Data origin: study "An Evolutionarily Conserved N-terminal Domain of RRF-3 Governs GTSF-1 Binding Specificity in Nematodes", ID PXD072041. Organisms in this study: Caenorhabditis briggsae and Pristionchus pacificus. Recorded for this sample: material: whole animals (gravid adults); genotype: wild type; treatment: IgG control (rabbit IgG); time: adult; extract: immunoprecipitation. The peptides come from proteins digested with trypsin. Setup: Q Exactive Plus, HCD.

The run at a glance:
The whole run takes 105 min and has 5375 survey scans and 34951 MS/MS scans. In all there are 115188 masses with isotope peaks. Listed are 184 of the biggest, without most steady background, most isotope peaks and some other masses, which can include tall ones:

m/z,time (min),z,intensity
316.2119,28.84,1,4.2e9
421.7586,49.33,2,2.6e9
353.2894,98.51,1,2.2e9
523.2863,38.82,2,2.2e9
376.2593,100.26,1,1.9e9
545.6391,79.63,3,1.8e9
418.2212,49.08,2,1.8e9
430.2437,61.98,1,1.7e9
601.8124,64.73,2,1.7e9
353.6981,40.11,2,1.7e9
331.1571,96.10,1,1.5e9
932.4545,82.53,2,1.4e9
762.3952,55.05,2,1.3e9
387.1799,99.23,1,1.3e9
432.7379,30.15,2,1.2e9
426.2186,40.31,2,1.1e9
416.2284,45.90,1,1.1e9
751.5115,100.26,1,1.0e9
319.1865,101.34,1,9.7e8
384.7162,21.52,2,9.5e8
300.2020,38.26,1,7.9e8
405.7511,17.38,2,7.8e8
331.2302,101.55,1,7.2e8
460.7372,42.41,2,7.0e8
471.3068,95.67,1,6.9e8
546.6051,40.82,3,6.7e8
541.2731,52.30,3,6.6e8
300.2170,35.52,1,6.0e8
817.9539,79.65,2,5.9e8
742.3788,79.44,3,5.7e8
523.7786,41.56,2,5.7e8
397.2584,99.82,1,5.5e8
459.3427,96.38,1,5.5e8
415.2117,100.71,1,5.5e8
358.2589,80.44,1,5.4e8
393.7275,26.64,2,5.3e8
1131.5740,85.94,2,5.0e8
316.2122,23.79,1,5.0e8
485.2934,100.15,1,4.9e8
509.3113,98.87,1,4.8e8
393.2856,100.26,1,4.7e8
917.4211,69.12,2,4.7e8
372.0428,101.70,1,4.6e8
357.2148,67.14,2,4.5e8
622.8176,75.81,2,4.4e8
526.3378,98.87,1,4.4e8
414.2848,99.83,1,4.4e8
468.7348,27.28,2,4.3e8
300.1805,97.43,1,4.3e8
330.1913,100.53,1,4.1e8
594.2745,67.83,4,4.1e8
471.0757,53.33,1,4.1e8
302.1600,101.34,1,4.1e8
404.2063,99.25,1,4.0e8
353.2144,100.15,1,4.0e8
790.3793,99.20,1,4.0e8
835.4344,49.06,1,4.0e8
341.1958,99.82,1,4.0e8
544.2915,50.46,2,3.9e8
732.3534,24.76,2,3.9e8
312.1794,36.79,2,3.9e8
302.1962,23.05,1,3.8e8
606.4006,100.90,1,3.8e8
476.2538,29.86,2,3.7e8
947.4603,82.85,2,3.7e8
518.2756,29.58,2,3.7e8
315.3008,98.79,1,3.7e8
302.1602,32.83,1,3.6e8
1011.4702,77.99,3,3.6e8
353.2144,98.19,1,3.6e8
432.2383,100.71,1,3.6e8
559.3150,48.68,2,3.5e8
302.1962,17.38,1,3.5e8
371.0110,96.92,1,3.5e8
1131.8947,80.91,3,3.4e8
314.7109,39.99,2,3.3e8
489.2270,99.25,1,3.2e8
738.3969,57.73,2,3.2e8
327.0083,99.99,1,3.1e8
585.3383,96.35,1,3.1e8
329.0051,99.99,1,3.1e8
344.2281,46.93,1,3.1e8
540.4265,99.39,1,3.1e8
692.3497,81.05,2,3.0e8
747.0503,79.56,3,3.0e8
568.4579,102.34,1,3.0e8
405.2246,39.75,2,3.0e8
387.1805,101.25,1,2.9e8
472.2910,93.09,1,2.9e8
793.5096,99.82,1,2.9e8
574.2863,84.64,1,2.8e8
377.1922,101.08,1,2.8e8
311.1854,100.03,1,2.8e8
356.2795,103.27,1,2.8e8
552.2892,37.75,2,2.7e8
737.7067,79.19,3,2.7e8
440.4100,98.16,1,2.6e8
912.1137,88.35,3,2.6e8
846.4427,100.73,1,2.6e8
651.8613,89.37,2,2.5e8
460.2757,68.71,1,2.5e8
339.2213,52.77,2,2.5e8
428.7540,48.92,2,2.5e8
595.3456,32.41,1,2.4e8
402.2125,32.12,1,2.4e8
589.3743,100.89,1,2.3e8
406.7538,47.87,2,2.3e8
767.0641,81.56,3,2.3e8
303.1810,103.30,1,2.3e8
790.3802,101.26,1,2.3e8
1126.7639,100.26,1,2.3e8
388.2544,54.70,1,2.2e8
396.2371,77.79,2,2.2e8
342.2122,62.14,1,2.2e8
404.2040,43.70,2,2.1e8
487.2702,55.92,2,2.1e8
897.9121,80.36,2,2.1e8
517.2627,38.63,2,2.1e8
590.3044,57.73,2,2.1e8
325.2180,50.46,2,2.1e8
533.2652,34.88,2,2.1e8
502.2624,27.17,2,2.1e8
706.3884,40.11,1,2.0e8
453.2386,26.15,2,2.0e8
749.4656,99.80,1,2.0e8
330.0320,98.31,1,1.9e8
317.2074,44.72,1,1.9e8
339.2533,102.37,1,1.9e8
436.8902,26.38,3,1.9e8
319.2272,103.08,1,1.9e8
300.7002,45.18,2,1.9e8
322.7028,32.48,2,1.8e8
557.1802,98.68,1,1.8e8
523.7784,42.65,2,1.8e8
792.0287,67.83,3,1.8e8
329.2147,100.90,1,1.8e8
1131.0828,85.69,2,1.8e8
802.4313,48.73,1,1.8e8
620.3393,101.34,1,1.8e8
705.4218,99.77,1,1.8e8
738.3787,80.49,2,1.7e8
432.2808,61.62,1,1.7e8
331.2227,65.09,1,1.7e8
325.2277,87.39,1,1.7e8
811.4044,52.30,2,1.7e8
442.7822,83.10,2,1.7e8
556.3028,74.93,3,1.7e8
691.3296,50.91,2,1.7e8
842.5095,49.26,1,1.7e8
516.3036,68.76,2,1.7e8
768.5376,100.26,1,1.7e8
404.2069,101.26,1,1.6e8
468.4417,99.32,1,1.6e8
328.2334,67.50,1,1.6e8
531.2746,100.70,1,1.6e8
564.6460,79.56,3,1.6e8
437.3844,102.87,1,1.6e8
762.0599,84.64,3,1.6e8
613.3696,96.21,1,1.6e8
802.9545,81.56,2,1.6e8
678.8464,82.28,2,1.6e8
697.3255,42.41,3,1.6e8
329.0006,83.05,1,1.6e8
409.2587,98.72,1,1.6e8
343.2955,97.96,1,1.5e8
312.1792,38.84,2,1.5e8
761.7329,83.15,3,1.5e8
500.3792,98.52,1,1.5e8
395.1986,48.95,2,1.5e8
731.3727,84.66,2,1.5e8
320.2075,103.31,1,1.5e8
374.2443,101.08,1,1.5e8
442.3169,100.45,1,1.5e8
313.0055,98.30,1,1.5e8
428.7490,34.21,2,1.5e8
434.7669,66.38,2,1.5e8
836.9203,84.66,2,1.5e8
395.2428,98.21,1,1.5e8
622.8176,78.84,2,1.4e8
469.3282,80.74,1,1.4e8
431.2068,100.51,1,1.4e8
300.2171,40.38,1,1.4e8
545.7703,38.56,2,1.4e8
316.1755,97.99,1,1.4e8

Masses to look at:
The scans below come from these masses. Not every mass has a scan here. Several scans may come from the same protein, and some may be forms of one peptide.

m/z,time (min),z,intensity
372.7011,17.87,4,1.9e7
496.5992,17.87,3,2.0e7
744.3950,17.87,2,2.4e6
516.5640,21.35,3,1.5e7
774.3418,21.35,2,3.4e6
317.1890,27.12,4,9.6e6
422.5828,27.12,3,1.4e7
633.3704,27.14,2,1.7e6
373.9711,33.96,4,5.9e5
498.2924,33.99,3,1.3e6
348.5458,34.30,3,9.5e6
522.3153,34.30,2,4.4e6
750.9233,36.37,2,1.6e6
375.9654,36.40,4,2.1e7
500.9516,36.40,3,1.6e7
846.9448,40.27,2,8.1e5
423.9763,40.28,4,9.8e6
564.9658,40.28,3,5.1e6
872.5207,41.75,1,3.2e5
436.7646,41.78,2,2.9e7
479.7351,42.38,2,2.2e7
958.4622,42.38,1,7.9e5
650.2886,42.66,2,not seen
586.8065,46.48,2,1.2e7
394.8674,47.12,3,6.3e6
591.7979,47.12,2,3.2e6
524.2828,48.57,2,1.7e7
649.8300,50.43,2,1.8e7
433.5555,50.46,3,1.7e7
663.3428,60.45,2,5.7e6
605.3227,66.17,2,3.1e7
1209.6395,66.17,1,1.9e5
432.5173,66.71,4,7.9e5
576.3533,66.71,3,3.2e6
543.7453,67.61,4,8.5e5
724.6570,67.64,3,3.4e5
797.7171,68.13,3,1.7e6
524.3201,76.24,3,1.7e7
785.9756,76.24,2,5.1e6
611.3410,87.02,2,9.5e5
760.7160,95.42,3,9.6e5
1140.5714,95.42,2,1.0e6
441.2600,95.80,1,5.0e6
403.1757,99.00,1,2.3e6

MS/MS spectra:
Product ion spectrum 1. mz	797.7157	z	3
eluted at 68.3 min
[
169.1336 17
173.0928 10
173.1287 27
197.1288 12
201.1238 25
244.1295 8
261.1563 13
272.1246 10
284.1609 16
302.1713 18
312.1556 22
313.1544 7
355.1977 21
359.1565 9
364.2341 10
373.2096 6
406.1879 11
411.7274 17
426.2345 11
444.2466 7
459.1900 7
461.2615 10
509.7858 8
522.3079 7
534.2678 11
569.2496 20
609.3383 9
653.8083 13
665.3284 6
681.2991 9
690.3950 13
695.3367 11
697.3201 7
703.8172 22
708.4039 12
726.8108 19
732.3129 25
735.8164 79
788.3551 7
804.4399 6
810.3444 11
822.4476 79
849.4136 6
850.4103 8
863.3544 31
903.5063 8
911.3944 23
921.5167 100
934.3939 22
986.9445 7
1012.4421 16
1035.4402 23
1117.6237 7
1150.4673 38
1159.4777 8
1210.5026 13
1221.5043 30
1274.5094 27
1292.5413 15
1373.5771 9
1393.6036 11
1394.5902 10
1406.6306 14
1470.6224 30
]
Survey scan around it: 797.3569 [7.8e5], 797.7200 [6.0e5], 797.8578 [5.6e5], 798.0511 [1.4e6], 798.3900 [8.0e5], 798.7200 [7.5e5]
Peptide call: LLHSASVNVPVDM[Oxidation]TTEM[Oxidation]SWNK (99%)
Peak labels:
ion	m/z
int(VP-CO)	169.1336
int(VP)	197.1288
y2-NH3	244.1295
y2	261.1563
int(PVD)	312.1556
b3	364.2341
b8++	411.7274
int(PVDM[Oxidation])	459.1900
b9++	461.2615
b10++	509.7858
b5	522.3079
y4	534.2678
b6	609.3383
y5	681.2991
b7-H2O	690.3950
y12-CH4SO++	703.8172
b7	708.4039
y12-H2O++	726.8108
y12++	735.8164
b8-H2O	804.4399
y6	810.3444
b8	822.4476
b9-H2O	903.5063
y7	911.3944
b9	921.5167
y8	1012.4421
y9	1159.4777
y10-CH4SO	1210.5026
y10	1274.5094
y11	1373.5771
y12-CH4SO	1406.6306
y12	1470.6224

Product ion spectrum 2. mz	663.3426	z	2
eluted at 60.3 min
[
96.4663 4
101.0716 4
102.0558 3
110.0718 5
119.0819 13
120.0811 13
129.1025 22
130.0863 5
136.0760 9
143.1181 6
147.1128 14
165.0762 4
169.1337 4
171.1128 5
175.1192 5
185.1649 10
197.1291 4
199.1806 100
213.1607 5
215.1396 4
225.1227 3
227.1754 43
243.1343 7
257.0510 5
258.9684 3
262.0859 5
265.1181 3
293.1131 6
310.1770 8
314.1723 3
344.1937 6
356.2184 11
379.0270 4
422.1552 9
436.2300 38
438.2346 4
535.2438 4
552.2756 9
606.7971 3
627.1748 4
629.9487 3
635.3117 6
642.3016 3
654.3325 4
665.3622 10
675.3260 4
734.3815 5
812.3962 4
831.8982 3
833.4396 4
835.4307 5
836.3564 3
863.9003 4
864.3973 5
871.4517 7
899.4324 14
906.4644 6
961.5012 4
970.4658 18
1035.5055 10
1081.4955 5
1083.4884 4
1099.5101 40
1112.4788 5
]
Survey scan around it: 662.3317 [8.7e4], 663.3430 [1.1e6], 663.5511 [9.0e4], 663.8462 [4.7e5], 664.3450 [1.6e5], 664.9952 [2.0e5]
Peptide call: LIEASM[Oxidation]LNQYK (99%)
Peak labels:
ion	m/z
Q immonium	101.0716
E immonium	102.0558
y1-H2O	129.1025
y1-NH3	130.0863
Y immonium	136.0760
y1	147.1128
a2	199.1806
int(IE-CO)	215.1396
int(IE-H2O)	225.1227
b2	227.1754
int(IE)	243.1343
y2	310.1770
int(IEA)	314.1723
b3	356.2184
y3	438.2346
y4	552.2756
y10++	606.7971
precursor-H2O++	654.3325
y5	665.3622
y6	812.3962
y7-CH4SO	835.4307
y7	899.4324
y8-CH4SO	906.4644
y8	970.4658
y9-CH4SO	1035.5055
y9-H2O	1081.4955
y9	1099.5101

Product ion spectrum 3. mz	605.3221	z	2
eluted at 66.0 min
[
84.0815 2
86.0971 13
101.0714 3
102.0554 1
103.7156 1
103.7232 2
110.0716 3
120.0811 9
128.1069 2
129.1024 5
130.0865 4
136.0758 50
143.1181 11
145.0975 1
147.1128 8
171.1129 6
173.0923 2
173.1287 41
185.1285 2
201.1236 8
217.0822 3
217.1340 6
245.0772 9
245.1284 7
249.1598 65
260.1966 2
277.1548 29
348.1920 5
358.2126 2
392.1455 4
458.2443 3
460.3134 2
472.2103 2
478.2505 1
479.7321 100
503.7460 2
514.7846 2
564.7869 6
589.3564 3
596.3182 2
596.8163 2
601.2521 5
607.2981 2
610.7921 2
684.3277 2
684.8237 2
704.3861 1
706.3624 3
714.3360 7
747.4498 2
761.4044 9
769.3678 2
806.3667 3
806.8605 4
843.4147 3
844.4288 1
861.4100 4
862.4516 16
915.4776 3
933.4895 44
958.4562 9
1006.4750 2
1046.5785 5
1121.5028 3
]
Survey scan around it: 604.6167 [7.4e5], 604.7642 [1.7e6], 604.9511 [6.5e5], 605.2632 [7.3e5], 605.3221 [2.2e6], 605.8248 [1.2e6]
Peptide call: YLATGDESLLK (99%)
Peak labels:
ion	m/z
K-NH3 immonium	84.0815
L/I immonium	86.0971
E immonium	102.0554
y1-H2O	129.1024
y1-NH3	130.0865
Y immonium	136.0758
int(AT-CO)	145.0975
y1	147.1128
int(AT)	173.0923
int(SL-CO)	173.1287
int(LA)	185.1285
int(SL)	201.1236
int(ES)	217.0822
int(DE)	245.0772
a2	249.1598
y2	260.1966
b2	277.1548
b3	348.1920
y9-H2O++	458.2443
y4	460.3134
y10-H2O++	514.7846
y5	589.3564
precursor-H2O++	596.3182
precursor-H2O++ 13C	596.8163
y6	704.3861
y7	761.4044
y8	862.4516
y9-H2O	915.4776
y9	933.4895
y10	1046.5785

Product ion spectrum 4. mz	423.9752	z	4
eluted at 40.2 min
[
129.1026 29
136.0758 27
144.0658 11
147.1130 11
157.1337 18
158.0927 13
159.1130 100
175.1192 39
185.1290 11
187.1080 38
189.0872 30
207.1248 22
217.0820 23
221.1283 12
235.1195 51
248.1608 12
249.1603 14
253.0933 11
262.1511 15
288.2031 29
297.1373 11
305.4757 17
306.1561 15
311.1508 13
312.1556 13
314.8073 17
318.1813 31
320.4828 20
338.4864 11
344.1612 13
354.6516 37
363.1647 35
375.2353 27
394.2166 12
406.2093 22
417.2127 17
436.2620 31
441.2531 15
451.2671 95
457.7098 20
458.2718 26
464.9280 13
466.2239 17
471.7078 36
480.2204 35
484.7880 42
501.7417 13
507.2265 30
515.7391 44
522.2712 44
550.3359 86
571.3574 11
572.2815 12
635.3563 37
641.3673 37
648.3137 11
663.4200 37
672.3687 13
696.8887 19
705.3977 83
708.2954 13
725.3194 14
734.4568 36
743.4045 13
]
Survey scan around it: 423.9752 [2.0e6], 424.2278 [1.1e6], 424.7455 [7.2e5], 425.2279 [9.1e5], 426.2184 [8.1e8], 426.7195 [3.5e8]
Peptide call: KQSEHDPHALVYIR (99%)
Peak labels:
ion	m/z
Y immonium	136.0758
int(AL-CO)	157.1337
y1-NH3	158.0927
y1	175.1192
int(AL)	185.1290
int(SE-CO)	189.0872
int(PH-CO)	207.1248
int(SE)	217.0820
int(PH)	235.1195
int(HD)	253.0933
y2	288.2031
b5-NH3++	297.1373
int(PHA)	306.1561
b8+++	320.4828
b9+++	344.1612
b6-NH3++	354.6516
b6++	363.1647
y7++	436.2620
y3	451.2671
b8-NH3++	471.7078
b8++	480.2204
y8++	484.7880
b9-NH3++	507.2265
b9++	515.7391
y13+++	522.2712
y4	550.3359
b10++	572.2815
y5	663.4200
b6-NH3	708.2954
b6	725.3194
y6	734.4568

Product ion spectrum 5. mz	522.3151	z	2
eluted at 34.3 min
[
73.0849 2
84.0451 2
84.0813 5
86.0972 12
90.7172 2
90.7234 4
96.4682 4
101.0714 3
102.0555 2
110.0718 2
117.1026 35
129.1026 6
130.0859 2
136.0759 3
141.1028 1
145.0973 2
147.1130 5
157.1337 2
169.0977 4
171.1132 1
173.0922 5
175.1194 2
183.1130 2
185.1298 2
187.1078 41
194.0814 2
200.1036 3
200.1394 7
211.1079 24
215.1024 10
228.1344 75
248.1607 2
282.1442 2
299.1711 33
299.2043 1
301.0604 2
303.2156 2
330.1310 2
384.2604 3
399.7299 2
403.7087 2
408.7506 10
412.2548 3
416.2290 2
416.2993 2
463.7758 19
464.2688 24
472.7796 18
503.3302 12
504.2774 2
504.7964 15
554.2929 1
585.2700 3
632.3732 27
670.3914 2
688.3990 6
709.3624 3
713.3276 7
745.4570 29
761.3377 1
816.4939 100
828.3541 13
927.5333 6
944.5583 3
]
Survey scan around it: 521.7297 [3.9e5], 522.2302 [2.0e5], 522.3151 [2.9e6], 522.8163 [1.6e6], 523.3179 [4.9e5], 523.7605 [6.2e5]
Peptide call: VQAIESLRK (99%)
Peak labels:
ion	m/z
E-H2O immonium	84.0451
K-NH3 immonium	84.0813
L/I immonium	86.0972
Q immonium	101.0714
E immonium	102.0555
y1-H2O	129.1026
y1-NH3	130.0859
y1	147.1130
int(AI-CO)	157.1337
int(AI)	185.1298
int(QA)	200.1036
a2	200.1394
b2-NH3	211.1079
b2	228.1344
b3-NH3	282.1442
b3	299.1711
y2	303.2156
a4	384.2604
y7++	408.7506
b4	412.2548
y3	416.2993
y8-H2O++	463.7758
y8-NH3++	464.2688
y8++	472.7796
y4	503.3302
y5	632.3732
y6	745.4570
y7	816.4939
y8-NH3	927.5333
y8	944.5583

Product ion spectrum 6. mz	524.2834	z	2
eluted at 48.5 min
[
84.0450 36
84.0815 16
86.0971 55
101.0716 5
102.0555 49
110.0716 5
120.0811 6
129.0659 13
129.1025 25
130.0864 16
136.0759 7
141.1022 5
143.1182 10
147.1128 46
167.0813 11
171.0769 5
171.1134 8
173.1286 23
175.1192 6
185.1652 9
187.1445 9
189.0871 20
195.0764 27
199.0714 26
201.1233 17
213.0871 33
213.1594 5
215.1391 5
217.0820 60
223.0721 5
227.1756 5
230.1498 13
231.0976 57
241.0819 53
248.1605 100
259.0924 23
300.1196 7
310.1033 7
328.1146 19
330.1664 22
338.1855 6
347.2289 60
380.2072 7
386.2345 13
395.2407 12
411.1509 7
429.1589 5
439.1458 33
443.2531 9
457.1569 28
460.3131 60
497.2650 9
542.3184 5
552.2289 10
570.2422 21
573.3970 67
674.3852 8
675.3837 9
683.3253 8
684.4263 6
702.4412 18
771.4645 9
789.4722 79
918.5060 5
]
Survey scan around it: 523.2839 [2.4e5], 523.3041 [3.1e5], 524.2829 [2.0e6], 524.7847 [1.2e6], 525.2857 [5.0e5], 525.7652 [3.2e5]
Peptide call: EESELLVTK (50%) / EESEIIVTK (50%)
The sequence fits with Ile and with Leu.
Peak labels for the leading candidate:
ion	m/z
E-H2O immonium	84.0450
K-NH3 immonium	84.0815
L/I immonium	86.0971
a1	102.0555
y1-H2O	129.1025
y1-NH3	130.0864
y1	147.1128
int(VT-CO)	173.1286
int(LV-CO)	185.1652
int(ES-CO)	189.0871
int(ES-H2O)	199.0714
int(VT)	201.1233
int(LV)	213.1594
int(ES)	217.0820
int(LL)	227.1756
y2-H2O	230.1498
a2	231.0976
b2-H2O	241.0819
y2	248.1605
b2	259.0924
b3-H2O	328.1146
int(SEL)	330.1664
y3	347.2289
y7-H2O++	386.2345
y7++	395.2407
int(SELL)	443.2531
b4-H2O	457.1569
y4	460.3131
b5-H2O	570.2422
y5	573.3970
b6-H2O	683.3253
y6-H2O	684.4263
y6	702.4412
y7-H2O	771.4645
y7	789.4722
y8	918.5060

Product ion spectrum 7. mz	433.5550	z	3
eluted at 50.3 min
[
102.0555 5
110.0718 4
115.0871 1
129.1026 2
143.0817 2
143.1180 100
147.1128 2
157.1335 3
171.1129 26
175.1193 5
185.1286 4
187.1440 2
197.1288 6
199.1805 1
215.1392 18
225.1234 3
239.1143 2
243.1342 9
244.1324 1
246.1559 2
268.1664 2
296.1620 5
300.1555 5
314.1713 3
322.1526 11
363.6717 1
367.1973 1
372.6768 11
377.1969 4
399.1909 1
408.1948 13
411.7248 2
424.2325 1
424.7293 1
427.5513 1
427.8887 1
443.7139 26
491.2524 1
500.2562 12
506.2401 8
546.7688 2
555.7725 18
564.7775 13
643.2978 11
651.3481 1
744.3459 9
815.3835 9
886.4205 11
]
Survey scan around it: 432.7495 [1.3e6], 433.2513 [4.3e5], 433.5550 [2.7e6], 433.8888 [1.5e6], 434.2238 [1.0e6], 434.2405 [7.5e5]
Peptide call: GIELAATHEMAR (99%)
Peak labels:
ion	m/z
E immonium	102.0555
H immonium	110.0718
int(AA-CO)	115.0871
int(AA)	143.0817
a2	143.1180
int(LA-CO)	157.1335
b2	171.1129
y1	175.1193
int(LA)	185.1286
int(IE-CO)	215.1392
int(IE-H2O)	225.1234
int(TH)	239.1143
int(IE)	243.1342
y2	246.1559
int(ELA-H2O)	296.1620
b3	300.1555
int(ELA)	314.1713
y5++	322.1526
y6-H2O++	363.6717
y6++	372.6768
y3	377.1969
y7-H2O++	399.1909
y7++	408.1948
precursor-H2O+++	427.5513
precursor-H2O+++ 13C	427.8887
y8++	443.7139
y9-H2O++	491.2524
y9++	500.2562
y4	506.2401
y10-H2O++	555.7725
y10++	564.7775
y5	643.2978
y6	744.3459
y7	815.3835
y8	886.4205

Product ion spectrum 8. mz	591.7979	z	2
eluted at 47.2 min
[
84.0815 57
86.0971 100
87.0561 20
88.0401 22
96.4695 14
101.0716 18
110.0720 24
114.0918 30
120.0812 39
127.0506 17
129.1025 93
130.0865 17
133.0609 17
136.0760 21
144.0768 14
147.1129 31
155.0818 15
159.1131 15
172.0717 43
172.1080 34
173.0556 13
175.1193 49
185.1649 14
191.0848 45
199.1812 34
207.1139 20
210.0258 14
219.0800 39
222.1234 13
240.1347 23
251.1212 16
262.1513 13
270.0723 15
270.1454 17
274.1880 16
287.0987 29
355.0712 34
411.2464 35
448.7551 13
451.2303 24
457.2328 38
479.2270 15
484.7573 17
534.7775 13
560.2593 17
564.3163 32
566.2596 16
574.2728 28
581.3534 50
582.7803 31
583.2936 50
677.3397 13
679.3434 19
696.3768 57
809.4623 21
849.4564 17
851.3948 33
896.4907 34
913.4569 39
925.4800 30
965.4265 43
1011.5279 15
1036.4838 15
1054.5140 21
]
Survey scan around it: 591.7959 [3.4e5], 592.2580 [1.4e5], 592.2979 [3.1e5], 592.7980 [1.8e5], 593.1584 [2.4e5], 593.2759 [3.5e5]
Peptide call: NGDSLDGLHVR (99%)
Peak labels:
ion	m/z
L/I immonium	86.0971
a1	87.0561
D immonium	88.0401
H immonium	110.0720
a2	144.0768
b2	172.0717
y1	175.1193
b3-NH3	270.0723
y2	274.1880
b3	287.0987
y3	411.2464
y8++	448.7551
y10++	534.7775
y5	581.3534
y6	696.3768
y7	809.4623
y8	896.4907
y9	1011.5279
Probably mixed in: M[Oxidation]ANGDIDEFR (2+), giving b2 219.0800, y3 451.2303, y4 566.2596, y5 679.3434, y7 851.3948

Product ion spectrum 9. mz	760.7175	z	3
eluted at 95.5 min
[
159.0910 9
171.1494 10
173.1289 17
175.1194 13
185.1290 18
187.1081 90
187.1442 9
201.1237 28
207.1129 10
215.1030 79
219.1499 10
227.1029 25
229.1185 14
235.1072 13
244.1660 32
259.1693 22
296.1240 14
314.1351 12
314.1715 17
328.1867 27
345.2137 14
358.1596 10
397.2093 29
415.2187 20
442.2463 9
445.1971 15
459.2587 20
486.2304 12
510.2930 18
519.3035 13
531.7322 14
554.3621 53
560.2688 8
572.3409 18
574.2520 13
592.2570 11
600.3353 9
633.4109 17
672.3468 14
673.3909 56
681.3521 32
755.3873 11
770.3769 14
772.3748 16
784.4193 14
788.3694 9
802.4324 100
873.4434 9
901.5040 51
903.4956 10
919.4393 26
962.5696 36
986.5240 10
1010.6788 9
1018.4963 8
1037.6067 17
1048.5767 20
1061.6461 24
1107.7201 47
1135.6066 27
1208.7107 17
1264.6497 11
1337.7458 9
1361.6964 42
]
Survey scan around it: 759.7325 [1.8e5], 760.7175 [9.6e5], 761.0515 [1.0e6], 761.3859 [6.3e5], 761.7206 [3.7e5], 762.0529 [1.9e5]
Peptide call: DVLSLEDFPESFVETINTPK (99%)
Peak labels:
ion	m/z
int(LS-CO)	173.1289
a2	187.1081
int(LS)	201.1237
int(SF-CO)	207.1129
b2	215.1030
int(PE)	227.1029
int(VE)	229.1185
int(SF)	235.1072
y2	244.1660
int(PES-H2O)	296.1240
int(PES)	314.1351
b3	328.1867
y3	345.2137
int(LED)	358.1596
b4-H2O	397.2093
b4	415.2187
y8-H2O++	442.2463
int(SLED)	445.1971
y4	459.2587
b5-H2O	510.2930
int(PESFV)	560.2688
y5	572.3409
y12-H2O++	672.3468
y6	673.3909
y12++	681.3521
b7	772.3748
y7-H2O	784.4193
y7	802.4324
y8	901.5040
b8	919.4393
y9	1048.5767
y10	1135.6066
y11	1264.6497
y12	1361.6964
Probably mixed in: IAEFVDTIFVVLR (2+), giving y1 175.1194, b2 185.1290, b3 314.1715, y5 633.4109, y8 962.5696, y10 1208.7107, y11 1337.7458

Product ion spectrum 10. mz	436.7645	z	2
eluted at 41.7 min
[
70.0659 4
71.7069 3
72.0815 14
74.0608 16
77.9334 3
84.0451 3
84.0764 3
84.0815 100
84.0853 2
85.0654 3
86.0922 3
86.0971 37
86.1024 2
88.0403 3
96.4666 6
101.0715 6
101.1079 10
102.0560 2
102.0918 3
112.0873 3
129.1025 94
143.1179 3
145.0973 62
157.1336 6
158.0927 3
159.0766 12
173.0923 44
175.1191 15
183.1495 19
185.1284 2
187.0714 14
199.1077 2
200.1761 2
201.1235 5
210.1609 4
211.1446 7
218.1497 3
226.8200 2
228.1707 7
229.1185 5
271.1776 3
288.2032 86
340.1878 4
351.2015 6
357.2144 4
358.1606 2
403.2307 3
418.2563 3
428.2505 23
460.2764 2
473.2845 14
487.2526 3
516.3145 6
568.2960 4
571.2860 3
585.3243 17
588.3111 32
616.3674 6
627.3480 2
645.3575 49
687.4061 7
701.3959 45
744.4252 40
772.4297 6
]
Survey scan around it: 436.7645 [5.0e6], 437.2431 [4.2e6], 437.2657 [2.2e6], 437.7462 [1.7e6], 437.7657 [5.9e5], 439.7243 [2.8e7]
Peptide call: KVEIDLR (99%)
Peak labels:
ion	m/z
V immonium	72.0815
E-H2O immonium	84.0451
K-NH3 immonium	84.0815
L/I immonium	86.0971
D immonium	88.0403
a1	101.1079
E immonium	102.0560
R-NH3 immonium	112.0873
y1-NH3	158.0927
y1	175.1191
a2	200.1761
b2-H2O	210.1609
b2-NH3	211.1446
b2	228.1707
y2-NH3	271.1776
y2	288.2032
b3-NH3	340.1878
b3	357.2144
int(EID)	358.1606
y3	403.2307
precursor-NH3++	428.2505
y4	516.3145
b5-NH3	568.2960
b5	585.3243
y5-H2O	627.3480
y5	645.3575
y6	744.4252

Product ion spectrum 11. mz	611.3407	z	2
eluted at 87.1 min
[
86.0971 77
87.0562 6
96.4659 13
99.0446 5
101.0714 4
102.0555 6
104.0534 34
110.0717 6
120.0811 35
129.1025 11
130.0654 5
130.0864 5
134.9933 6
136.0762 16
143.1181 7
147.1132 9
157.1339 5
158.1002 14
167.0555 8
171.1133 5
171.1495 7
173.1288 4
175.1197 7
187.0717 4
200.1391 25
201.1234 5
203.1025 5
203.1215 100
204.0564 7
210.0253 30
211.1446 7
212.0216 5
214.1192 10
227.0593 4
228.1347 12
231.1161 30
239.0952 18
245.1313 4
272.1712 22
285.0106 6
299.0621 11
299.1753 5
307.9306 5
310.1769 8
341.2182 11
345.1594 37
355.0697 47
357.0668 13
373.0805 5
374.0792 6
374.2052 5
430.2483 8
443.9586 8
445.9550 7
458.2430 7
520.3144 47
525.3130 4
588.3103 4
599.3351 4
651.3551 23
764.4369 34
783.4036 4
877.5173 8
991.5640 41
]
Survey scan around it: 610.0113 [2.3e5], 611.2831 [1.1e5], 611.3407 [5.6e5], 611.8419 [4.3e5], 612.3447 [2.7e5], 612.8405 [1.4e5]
Peptide call: MVNILMPLYK (99%)
Peak labels:
ion	m/z
L/I immonium	86.0971
N immonium	87.0562
M immonium	104.0534
y1-H2O	129.1025
y1-NH3	130.0864
Y immonium	136.0762
y1	147.1132
int(NI-CO)	200.1391
a2	203.1215
int(PL)	211.1446
int(VN)	214.1192
int(NI)	228.1347
b2	231.1161
int(LM)	245.1313
y2	310.1769
int(NIL)	341.2182
b3	345.1594
y6-NH3++	374.2052
a4	430.2483
b4	458.2430
y4	520.3144
y5	651.3551
y6	764.4369
y7	877.5173
y8	991.5640

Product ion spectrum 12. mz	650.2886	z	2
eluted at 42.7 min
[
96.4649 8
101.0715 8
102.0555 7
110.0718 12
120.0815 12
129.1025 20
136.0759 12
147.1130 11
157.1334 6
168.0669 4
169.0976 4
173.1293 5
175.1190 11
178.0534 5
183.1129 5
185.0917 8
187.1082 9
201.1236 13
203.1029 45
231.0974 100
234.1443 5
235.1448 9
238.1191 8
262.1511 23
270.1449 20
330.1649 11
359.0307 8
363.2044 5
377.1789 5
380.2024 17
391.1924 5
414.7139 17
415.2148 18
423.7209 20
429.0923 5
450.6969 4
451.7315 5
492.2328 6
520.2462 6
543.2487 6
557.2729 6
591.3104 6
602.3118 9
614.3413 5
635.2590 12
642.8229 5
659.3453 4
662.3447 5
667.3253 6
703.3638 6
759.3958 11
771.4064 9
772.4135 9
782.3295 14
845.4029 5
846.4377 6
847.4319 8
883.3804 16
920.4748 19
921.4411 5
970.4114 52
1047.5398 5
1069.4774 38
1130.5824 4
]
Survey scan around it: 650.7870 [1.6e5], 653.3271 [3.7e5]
Peptide call: TEVSTFDEESR (99%)
Peak labels:
ion	m/z
E immonium	102.0555
F immonium	120.0815
int(VS-H2O)	169.0976
y1	175.1190
int(VS)	187.1082
a2	203.1029
b2	231.0974
y2	262.1511
b3	330.1649
y3	391.1924
y5	635.2590
y6	782.3295
y7	883.3804
y8	970.4114
y9	1069.4774

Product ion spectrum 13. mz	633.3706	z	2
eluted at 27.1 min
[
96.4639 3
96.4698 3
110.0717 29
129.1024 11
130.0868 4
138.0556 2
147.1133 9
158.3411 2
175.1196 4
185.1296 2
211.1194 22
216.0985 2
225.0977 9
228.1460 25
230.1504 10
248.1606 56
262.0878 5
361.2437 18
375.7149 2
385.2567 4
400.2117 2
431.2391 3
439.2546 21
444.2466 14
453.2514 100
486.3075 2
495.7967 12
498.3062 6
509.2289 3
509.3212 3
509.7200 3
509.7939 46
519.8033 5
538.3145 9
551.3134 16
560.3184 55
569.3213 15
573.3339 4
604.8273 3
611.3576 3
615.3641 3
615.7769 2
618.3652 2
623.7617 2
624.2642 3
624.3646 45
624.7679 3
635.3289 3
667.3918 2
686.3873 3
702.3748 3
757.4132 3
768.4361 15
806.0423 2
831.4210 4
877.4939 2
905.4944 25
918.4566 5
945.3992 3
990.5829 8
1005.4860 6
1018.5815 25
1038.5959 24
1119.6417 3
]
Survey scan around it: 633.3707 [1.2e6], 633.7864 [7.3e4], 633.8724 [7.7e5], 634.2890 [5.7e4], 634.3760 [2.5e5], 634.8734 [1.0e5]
Peptide call: ARPALASTHITK (99%)
Peak labels:
ion	m/z
H immonium	110.0717
y1-H2O	129.1024
y1-NH3	130.0868
y1	147.1133
int(AL)	185.1296
b2-NH3	211.1194
b2	228.1460
y2-H2O	230.1504
y2	248.1606
y3	361.2437
b8-H2O++	375.7149
b9-H2O++	444.2466
b9++	453.2514
y4	498.3062
b5	509.3212
b10++	509.7939
y10++	519.8033
b11-H2O++	551.3134
b11++	560.3184
precursor-H2O++	624.3646
b7	667.3918
y6	686.3873
y7	757.4132
b8	768.4361
b9	905.4944
a10	990.5829
b10	1018.5815
y10	1038.5959
b11	1119.6417

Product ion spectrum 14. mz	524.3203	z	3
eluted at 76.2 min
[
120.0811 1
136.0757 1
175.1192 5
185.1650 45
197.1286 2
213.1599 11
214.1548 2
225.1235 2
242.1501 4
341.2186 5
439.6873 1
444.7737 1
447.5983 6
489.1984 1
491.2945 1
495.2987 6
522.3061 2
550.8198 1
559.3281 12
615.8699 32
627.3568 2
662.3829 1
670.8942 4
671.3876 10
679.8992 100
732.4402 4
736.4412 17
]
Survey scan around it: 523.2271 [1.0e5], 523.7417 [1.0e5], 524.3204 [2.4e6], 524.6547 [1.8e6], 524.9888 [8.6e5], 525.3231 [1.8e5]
Peptide call: VIQLQTRPITFVR (99%)
Peak labels:
ion	m/z
F immonium	120.0811
y1	175.1192
a2	185.1650
b2	213.1599
int(IQ-CO)	214.1548
int(IQ)	242.1501
b3	341.2186
y7++	444.7737
y12+++	491.2945
y8++	495.2987
y4	522.3061
y9-NH3++	550.8198
y9++	559.3281
y10++	615.8699
y11-H2O++	670.8942
y11-NH3++	671.3876
y11++	679.8992
y6	732.4402
y12++	736.4412

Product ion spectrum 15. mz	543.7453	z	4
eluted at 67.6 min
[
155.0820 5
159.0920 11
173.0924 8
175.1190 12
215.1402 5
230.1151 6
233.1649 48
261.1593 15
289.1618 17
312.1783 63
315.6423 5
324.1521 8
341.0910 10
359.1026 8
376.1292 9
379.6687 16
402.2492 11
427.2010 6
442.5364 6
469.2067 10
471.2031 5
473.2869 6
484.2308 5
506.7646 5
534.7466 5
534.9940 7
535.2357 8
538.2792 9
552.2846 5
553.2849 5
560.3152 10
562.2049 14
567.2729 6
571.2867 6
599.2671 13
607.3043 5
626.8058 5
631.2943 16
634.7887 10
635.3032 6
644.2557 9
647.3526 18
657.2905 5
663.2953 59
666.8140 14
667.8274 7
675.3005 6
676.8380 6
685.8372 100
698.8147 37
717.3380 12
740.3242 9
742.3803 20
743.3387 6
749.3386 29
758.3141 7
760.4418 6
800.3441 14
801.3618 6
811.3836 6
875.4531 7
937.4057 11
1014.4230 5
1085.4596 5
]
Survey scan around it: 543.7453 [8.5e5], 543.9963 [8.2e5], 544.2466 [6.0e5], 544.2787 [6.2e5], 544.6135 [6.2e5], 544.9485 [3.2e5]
Peptide call: QSC[Carbamidomethyl]WLTAGALM[Oxidation]HGVC[Carbamidomethyl]GDHR (99%)
Peak labels:
ion	m/z
int(TA-H2O)	155.0820
W immonium	159.0920
int(TA)	173.0924
y1	175.1190
int(LT)	215.1402
int(TAG)	230.1151
y2	312.1783
b3-NH3	359.1026
b3	376.1292
y3	427.2010
y12+++	442.5364
y8++	469.2067
y4	484.2308
b4	562.2049
y10++	599.2671
y12-CH4SO++	631.2943
y11++	634.7887
y5	644.2557
b5-H2O	657.2905
y12++	663.2953
y13-CH4SO++	666.8140
b5	675.3005
y13++	698.8147
y14-CH4SO++	717.3380
y14-H2O++	740.3242
y14++	749.3386
y7	800.3441
y8	937.4057

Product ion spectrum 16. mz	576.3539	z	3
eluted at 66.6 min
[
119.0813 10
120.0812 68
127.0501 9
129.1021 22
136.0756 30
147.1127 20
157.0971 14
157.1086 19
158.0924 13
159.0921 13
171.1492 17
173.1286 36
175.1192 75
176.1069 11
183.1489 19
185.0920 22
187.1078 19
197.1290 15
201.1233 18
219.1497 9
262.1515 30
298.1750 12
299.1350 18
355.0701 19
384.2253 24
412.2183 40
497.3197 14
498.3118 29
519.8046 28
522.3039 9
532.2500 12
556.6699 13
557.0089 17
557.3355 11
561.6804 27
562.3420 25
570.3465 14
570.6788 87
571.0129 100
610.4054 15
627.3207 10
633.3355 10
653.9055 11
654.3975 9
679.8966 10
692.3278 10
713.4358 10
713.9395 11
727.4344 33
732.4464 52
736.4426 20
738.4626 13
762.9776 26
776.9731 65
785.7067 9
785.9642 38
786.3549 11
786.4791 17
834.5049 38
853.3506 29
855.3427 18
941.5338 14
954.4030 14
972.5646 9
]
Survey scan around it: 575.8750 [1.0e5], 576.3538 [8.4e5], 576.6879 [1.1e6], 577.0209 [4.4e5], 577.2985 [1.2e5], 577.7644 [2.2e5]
Against scan 14, the neutral mass is about 156.10 Da heavier. The peaks in common include scan 14's y1, y4, y6, y11++ and y12++. Moved by the same mass: that scan's b3 to 497.3197 (b4 here).
Peptide call: RVIQLQTRPITFVR (99%)
Peak labels:
ion	m/z
F immonium	120.0812
y1-H2O	157.1086
y1-NH3	158.0924
y1	175.1192
b4	497.3197
b8++	498.3118
y4	522.3039
precursor-H2O+++	570.3465
precursor-NH3+++	570.6788
precursor-NH3+++ 13C	571.0129
b5	610.4054
b11++	653.9055
y11++	679.8966
b12++	727.4344
y6	732.4464
y12++	736.4426
b6	738.4626
b13++	776.9731
y13++	785.9642
y8-NH3	972.5646

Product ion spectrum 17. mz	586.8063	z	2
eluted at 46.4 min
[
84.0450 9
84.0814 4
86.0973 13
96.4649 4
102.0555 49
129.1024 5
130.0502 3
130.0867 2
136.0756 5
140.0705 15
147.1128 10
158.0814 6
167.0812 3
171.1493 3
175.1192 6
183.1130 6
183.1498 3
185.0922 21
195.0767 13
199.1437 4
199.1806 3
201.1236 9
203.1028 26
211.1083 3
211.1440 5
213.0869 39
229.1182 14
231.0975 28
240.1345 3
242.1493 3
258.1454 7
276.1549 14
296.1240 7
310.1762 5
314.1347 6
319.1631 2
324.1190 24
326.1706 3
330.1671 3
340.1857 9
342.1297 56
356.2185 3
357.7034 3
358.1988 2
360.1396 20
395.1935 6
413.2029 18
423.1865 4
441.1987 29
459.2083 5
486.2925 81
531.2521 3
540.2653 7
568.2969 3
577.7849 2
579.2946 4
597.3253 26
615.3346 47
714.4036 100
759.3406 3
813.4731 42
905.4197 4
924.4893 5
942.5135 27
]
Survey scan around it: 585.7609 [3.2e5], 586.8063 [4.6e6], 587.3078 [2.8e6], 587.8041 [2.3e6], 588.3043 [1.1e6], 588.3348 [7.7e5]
Peptide call: ETEVVEPIEK (99%)
Peak labels:
ion	m/z
E-H2O immonium	84.0450
K-NH3 immonium	84.0814
L/I immonium	86.0973
a1	102.0555
y1-H2O	129.1024
y1-NH3	130.0867
y1	147.1128
int(VV-CO)	171.1493
int(PI-CO)	183.1498
int(VV)	199.1437
int(EV-CO)	201.1236
a2	203.1028
int(EV-H2O)	211.1083
int(PI)	211.1440
b2-H2O	213.0869
int(EV)	229.1182
b2	231.0975
y2-H2O	258.1454
y2	276.1549
int(VEP)	326.1706
int(TEV)	330.1671
int(EPI)	340.1857
b3-H2O	342.1297
y6++	357.7034
b3	360.1396
b4-H2O	441.1987
b4	459.2083
y4	486.2925
b5-H2O	540.2653
y5-H2O	597.3253
y5	615.3346
y6	714.4036
y7	813.4731
y8	942.5135

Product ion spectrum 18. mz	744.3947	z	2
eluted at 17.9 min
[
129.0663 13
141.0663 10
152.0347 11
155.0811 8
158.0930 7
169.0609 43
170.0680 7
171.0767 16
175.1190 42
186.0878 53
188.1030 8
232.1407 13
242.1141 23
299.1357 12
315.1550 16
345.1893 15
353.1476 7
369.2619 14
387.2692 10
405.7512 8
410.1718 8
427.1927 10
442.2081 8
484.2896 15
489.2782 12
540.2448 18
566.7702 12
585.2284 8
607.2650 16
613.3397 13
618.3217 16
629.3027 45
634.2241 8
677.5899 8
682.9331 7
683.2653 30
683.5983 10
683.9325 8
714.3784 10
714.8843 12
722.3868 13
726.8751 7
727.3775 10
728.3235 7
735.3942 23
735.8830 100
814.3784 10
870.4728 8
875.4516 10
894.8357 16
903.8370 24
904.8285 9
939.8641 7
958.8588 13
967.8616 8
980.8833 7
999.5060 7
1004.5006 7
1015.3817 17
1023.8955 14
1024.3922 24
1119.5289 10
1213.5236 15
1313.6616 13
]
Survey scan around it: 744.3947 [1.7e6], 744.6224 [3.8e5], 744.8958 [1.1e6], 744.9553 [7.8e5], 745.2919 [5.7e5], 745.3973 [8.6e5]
Peptide call: VIRDEKEENTVR (99%)
Peak labels:
ion	m/z
y1-NH3	158.0930
y1	175.1190
b3	369.2619
b4	484.2896
y4	489.2782
b5	613.3397
y5	618.3217
y10-H2O++	629.3027
precursor-H2O++	735.3942
precursor-NH3++	735.8830
b7	870.4728
y7	875.4516
b8	999.5060
y8	1004.5006
y9	1119.5289
b11	1313.6616

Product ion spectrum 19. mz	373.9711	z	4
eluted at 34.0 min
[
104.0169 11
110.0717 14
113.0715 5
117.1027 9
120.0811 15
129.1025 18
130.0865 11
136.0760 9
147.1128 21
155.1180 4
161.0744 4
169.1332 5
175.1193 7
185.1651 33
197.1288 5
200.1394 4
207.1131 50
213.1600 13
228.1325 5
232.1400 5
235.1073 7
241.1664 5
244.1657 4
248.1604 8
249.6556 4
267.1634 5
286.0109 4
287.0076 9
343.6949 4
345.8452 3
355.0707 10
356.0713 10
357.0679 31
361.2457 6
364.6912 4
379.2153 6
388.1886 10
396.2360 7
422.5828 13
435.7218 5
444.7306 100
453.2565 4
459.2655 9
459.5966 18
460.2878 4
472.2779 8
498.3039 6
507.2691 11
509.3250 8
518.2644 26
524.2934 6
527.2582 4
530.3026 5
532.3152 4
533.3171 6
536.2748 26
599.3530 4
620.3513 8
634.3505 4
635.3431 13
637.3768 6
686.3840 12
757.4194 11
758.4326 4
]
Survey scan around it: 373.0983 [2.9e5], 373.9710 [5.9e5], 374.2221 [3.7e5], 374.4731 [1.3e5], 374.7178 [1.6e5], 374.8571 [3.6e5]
Relative to scan 13, the neutral mass is about 227.13 Da heavier. Shared peaks include scan 13's y1, y2, y3, y4, y6 and y7.
Peptide call: VQARPALASTHITK (99%)
Peak labels:
ion	m/z
H immonium	110.0717
y1-H2O	129.1025
y1-NH3	130.0865
y1	147.1128
a2	200.1394
b2	228.1325
y2	248.1604
y4++	249.6556
y6++	343.6949
y3	361.2457
y7++	379.2153
y12+++	422.5828
y4	498.3039
y5	599.3530
y6	686.3840
y7	757.4194

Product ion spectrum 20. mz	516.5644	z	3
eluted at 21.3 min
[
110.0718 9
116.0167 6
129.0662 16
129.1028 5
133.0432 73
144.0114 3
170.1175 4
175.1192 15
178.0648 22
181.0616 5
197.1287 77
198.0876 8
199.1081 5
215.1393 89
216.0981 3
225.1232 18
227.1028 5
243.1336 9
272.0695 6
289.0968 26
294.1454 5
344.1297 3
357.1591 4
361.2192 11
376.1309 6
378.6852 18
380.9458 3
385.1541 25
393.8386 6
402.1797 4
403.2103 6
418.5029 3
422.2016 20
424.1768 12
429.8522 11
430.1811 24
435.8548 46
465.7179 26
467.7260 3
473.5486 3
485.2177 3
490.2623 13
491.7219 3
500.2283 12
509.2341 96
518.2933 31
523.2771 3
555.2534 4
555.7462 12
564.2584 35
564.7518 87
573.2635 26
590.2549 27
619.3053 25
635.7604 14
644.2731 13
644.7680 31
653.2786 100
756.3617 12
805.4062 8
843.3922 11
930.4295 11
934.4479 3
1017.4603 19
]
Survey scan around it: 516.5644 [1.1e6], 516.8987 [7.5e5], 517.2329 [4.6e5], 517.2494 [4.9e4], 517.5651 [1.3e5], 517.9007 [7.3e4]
Peptide call: EIC[Carbamidomethyl]QSSSHEESVR (99%)
Peak labels:
ion	m/z
H immonium	110.0718
C(cam) immonium	133.0432
y1	175.1192
int(QS-H2O)	198.0876
a2	215.1393
int(QS)	216.0981
b2-H2O	225.1232
b2	243.1336
int(C[Carbamidomethyl]Q)	289.0968
y3	361.2192
int(C[Carbamidomethyl]QS)	376.1309
y6++	378.6852
b3-H2O	385.1541
int(IC[Carbamidomethyl]Q)	402.1797
y7++	422.2016
y11+++	435.8548
y8++	465.7179
y12+++	473.5486
y4	490.2623
y9-H2O++	500.2283
y9++	509.2341
y10-H2O++	564.2584
y10-NH3++	564.7518
y10++	573.2635
y5	619.3053
y11-H2O++	644.2731
y11-NH3++	644.7680
y11++	653.2786
y6	756.3617
y7	843.3922
y8	930.4295
y9	1017.4603

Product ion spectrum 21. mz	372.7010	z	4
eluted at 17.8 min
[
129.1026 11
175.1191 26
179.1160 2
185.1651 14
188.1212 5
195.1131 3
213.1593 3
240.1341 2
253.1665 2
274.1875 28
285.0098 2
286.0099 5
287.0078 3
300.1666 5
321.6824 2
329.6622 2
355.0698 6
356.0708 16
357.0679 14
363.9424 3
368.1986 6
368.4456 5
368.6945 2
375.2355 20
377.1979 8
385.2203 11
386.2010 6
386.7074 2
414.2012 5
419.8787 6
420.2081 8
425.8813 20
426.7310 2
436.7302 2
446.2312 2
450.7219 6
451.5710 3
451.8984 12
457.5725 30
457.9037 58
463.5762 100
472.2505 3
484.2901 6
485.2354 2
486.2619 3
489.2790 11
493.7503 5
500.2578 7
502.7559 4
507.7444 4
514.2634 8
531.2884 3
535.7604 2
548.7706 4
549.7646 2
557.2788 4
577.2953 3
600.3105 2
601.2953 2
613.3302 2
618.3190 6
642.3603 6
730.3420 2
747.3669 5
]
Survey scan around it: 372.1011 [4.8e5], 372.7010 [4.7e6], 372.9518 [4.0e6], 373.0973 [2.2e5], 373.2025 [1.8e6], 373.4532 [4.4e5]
Same neutral mass as scan 18, in a different charge state and at about the same time. The peaks in common include that scan's b4, b5, y1, y4 and y5.
Peptide call: VIRDEKEENTVR (99%)
Peak labels:
ion	m/z
y1	175.1191
y3-H2O++	179.1160
a2	185.1651
y3++	188.1212
b2	213.1593
y2	274.1875
precursor-H2O++++	368.1986
precursor-NH3++++	368.4456
precursor-NH3++++ 13C	368.6945
y3	375.2355
int(IRD)	385.2203
y10+++	425.8813
b7-H2O++	426.7310
y11+++	463.5762
y4-NH3	472.2505
b4	484.2901
y4	489.2790
y8-H2O++	493.7503
b8++	500.2578
y8++	502.7559
int(IRDE)	514.2634
b9-NH3++	548.7706
b9++	557.2788
y5-H2O	600.3105
y5-NH3	601.2953
b5	613.3302
y5	618.3190
y6-NH3	730.3420
y6	747.3669

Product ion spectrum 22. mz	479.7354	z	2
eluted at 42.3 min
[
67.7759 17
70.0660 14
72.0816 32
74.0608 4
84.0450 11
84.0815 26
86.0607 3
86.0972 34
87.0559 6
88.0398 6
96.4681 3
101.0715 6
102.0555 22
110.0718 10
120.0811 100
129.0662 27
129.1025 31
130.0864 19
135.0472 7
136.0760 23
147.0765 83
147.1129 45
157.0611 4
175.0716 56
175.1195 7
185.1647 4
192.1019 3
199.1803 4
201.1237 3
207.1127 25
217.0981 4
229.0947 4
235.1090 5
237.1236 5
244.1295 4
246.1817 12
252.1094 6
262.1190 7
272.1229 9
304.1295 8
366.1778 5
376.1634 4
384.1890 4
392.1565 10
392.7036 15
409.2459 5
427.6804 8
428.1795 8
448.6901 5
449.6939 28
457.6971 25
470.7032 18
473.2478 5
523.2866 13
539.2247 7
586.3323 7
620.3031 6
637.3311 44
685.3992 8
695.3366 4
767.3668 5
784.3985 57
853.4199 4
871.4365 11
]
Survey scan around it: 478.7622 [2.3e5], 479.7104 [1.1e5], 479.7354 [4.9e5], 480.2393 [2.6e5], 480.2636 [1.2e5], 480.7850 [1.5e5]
Peptide call: SSFNNYVK (99%)
Peak labels:
ion	m/z
V immonium	72.0816
K-NH3 immonium	84.0815
N immonium	87.0559
F immonium	120.0811
y1-H2O	129.1025
y1-NH3	130.0864
Y immonium	136.0760
a2	147.0765
y1	147.1129
b2-H2O	157.0611
b2	175.0716
int(SF-CO)	207.1127
int(SF-H2O)	217.0981
int(NN)	229.0947
int(SF)	235.1090
y2	246.1817
int(FN)	262.1190
b3-H2O	304.1295
int(FNN)	376.1634
y6-NH3++	384.1890
int(NNY)	392.1565
y6++	392.7036
y3	409.2459
y4	523.2866
int(FNNY)	539.2247
y5-NH3	620.3031
y5	637.3311
y6-NH3	767.3668
y6	784.3985
y7-H2O	853.4199
y7	871.4365

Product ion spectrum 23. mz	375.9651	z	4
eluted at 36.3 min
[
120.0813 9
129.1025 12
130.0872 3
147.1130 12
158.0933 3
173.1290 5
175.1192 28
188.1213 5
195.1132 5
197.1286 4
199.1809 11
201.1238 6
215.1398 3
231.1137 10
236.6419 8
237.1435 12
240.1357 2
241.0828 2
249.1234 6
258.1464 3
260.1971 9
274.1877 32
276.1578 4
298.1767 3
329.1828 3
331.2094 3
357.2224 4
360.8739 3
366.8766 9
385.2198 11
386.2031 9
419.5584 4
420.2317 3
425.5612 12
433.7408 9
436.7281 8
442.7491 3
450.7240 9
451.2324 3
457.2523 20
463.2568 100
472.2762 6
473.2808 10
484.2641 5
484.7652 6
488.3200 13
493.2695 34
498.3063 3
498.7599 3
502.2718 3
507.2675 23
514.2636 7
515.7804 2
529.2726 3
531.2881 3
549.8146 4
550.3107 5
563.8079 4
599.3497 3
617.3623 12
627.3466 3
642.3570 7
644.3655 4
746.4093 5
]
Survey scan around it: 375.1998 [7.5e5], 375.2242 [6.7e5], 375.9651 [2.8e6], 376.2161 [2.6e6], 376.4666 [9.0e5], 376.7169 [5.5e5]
Peptide call: IIRDEKEEITVR (99%)
Peak labels:
ion	m/z
y1-NH3	158.0933
int(TV-CO)	173.1290
y1	175.1192
y3++	188.1213
int(IT-H2O)	197.1286
a2	199.1809
int(TV)	201.1238
int(IT)	215.1398
int(EK-H2O)	240.1357
int(EK)	258.1464
y2	274.1877
y3-H2O	357.2224
int(IRD)	385.2198
y10+++	425.5612
b7-H2O++	433.7408
b7++	442.7491
y11+++	463.2568
y4	488.3200
y8-H2O++	493.2695
b4	498.3063
y8++	502.2718
b8++	507.2675
int(IRDE)	514.2636
int(RDEK)	529.2726
b9++	563.8079
y5-H2O	599.3497
y5	617.3623
b5	627.3466
y6	746.4093

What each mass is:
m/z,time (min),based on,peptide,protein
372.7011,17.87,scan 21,VIRDEKEENTVR,a variant or close relative of Vit-6 (A0A2A6BXK3)
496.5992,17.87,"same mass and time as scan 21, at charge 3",VIRDEKEENTVR,a variant or close relative of Vit-6 (A0A2A6BXK3)
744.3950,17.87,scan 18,VIRDEKEENTVR,a variant or close relative of Vit-6 (A0A2A6BXK3)
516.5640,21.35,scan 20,EIC[Carbamidomethyl]QSSSHEESVR,a variant or close relative of Vit-6 (A0A2A6BXK3)
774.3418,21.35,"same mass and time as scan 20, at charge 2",EIC[Carbamidomethyl]QSSSHEESVR,a variant or close relative of Vit-6 (A0A2A6BXK3)
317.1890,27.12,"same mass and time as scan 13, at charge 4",ARPALASTHITK,a variant or close relative of Vit-6 (A0A2A6BXK3)
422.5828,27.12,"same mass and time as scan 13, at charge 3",ARPALASTHITK,a variant or close relative of Vit-6 (A0A2A6BXK3)
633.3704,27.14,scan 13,ARPALASTHITK,a variant or close relative of Vit-6 (A0A2A6BXK3)
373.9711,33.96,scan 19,VQARPALASTHITK,a variant or close relative of Vit-6 (A0A2A6BXK3)
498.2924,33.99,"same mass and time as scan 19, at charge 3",VQARPALASTHITK,a variant or close relative of Vit-6 (A0A2A6BXK3)
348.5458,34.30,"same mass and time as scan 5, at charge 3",VQAIESLRK,a variant or close relative of Vit-6 (A0A2A6BXK3)
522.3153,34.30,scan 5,VQAIESLRK,a variant or close relative of Vit-6 (A0A2A6BXK3)
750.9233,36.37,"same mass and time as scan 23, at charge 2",IIRDEKEEITVR,a variant or close relative of Vit-6 (A0A2A6BXK3)
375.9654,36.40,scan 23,IIRDEKEEITVR,a variant or close relative of Vit-6 (A0A2A6BXK3)
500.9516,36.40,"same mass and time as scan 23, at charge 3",IIRDEKEEITVR,a variant or close relative of Vit-6 (A0A2A6BXK3)
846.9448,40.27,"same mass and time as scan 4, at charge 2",KQSEHDPHALVYIR,a variant or close relative of Vit-6 (A0A2A6BXK3)
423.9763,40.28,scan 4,KQSEHDPHALVYIR,a variant or close relative of Vit-6 (A0A2A6BXK3)
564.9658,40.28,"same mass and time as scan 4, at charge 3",KQSEHDPHALVYIR,a variant or close relative of Vit-6 (A0A2A6BXK3)
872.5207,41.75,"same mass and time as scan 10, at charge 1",KVEIDLR,a variant or close relative of Vit-6 (A0A2A6BXK3)
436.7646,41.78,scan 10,KVEIDLR,a variant or close relative of Vit-6 (A0A2A6BXK3)
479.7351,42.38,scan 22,SSFNNYVK,a variant or close relative of Vit-6 (A0A2A6BXK3)
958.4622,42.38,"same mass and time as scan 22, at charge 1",SSFNNYVK,a variant or close relative of Vit-6 (A0A2A6BXK3)
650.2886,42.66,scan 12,TEVSTFDEESR,a variant or close relative of Vit-6 (A0A2A6BXK3)
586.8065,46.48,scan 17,ETEVVEPIEK,a variant or close relative of Vit-6 (A0A2A6BXK3)
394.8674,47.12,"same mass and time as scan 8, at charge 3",NGDSLDGLHVR,a variant or close relative of Vit-6 (A0A2A6BXK3)
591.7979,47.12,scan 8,NGDSLDGLHVR,a variant or close relative of Vit-6 (A0A2A6BXK3)
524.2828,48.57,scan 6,EESELLVTK (I or L uncertain),a variant or close relative of Vit-6 (A0A2A6BXK3)
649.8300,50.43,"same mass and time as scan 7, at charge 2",GIELAATHEMAR,a variant or close relative of Vit-6 (A0A2A6BXK3)
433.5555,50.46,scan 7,GIELAATHEMAR,a variant or close relative of Vit-6 (A0A2A6BXK3)
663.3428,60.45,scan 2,LIEASM[Oxidation]LNQYK,a variant or close relative of Vit-6 (A0A2A6BXK3)
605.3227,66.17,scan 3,YLATGDESLLK,a variant or close relative of Vit-6 (A0A2A6BXK3)
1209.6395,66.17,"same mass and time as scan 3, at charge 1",YLATGDESLLK,a variant or close relative of Vit-6 (A0A2A6BXK3)
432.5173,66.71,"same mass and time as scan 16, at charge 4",RVIQLQTRPITFVR,a variant or close relative of Vit-6 (A0A2A6BXK3)
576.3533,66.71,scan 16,RVIQLQTRPITFVR,a variant or close relative of Vit-6 (A0A2A6BXK3)
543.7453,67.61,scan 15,QSC[Carbamidomethyl]WLTAGALM[Oxidation]HGVC[Carbamidomethyl]GDHR,a variant or close relative of Vit-6 (A0A2A6BXK3)
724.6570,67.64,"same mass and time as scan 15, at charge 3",QSC[Carbamidomethyl]WLTAGALM[Oxidation]HGVC[Carbamidomethyl]GDHR,a variant or close relative of Vit-6 (A0A2A6BXK3)
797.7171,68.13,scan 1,LLHSASVNVPVDM[Oxidation]TTEM[Oxidation]SWNK,a variant or close relative of Vit-6 (A0A2A6BXK3)
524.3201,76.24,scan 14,VIQLQTRPITFVR,a variant or close relative of Vit-6 (A0A2A6BXK3)
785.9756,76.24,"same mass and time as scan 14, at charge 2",VIQLQTRPITFVR,a variant or close relative of Vit-6 (A0A2A6BXK3)
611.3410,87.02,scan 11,MVNILMPLYK,a variant or close relative of Vit-6 (A0A2A6BXK3)
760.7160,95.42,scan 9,DVLSLEDFPESFVETINTPK,a variant or close relative of Vit-6 (A0A2A6BXK3)
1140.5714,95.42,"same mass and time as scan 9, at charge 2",DVLSLEDFPESFVETINTPK,a variant or close relative of Vit-6 (A0A2A6BXK3)
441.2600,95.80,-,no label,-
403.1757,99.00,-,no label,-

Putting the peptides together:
- Scans 1, 2, 3, 4, 5, 6, 7, 8, 9, 10, 11, 12, 13, 14, 15, 16, 17, 18, 19, 20, 21, 22 and 23: 22 peptides of Vit-6 (WBGene00278499, A0A2A6BXK3, Pristionchus pacificus) or of its close relatives.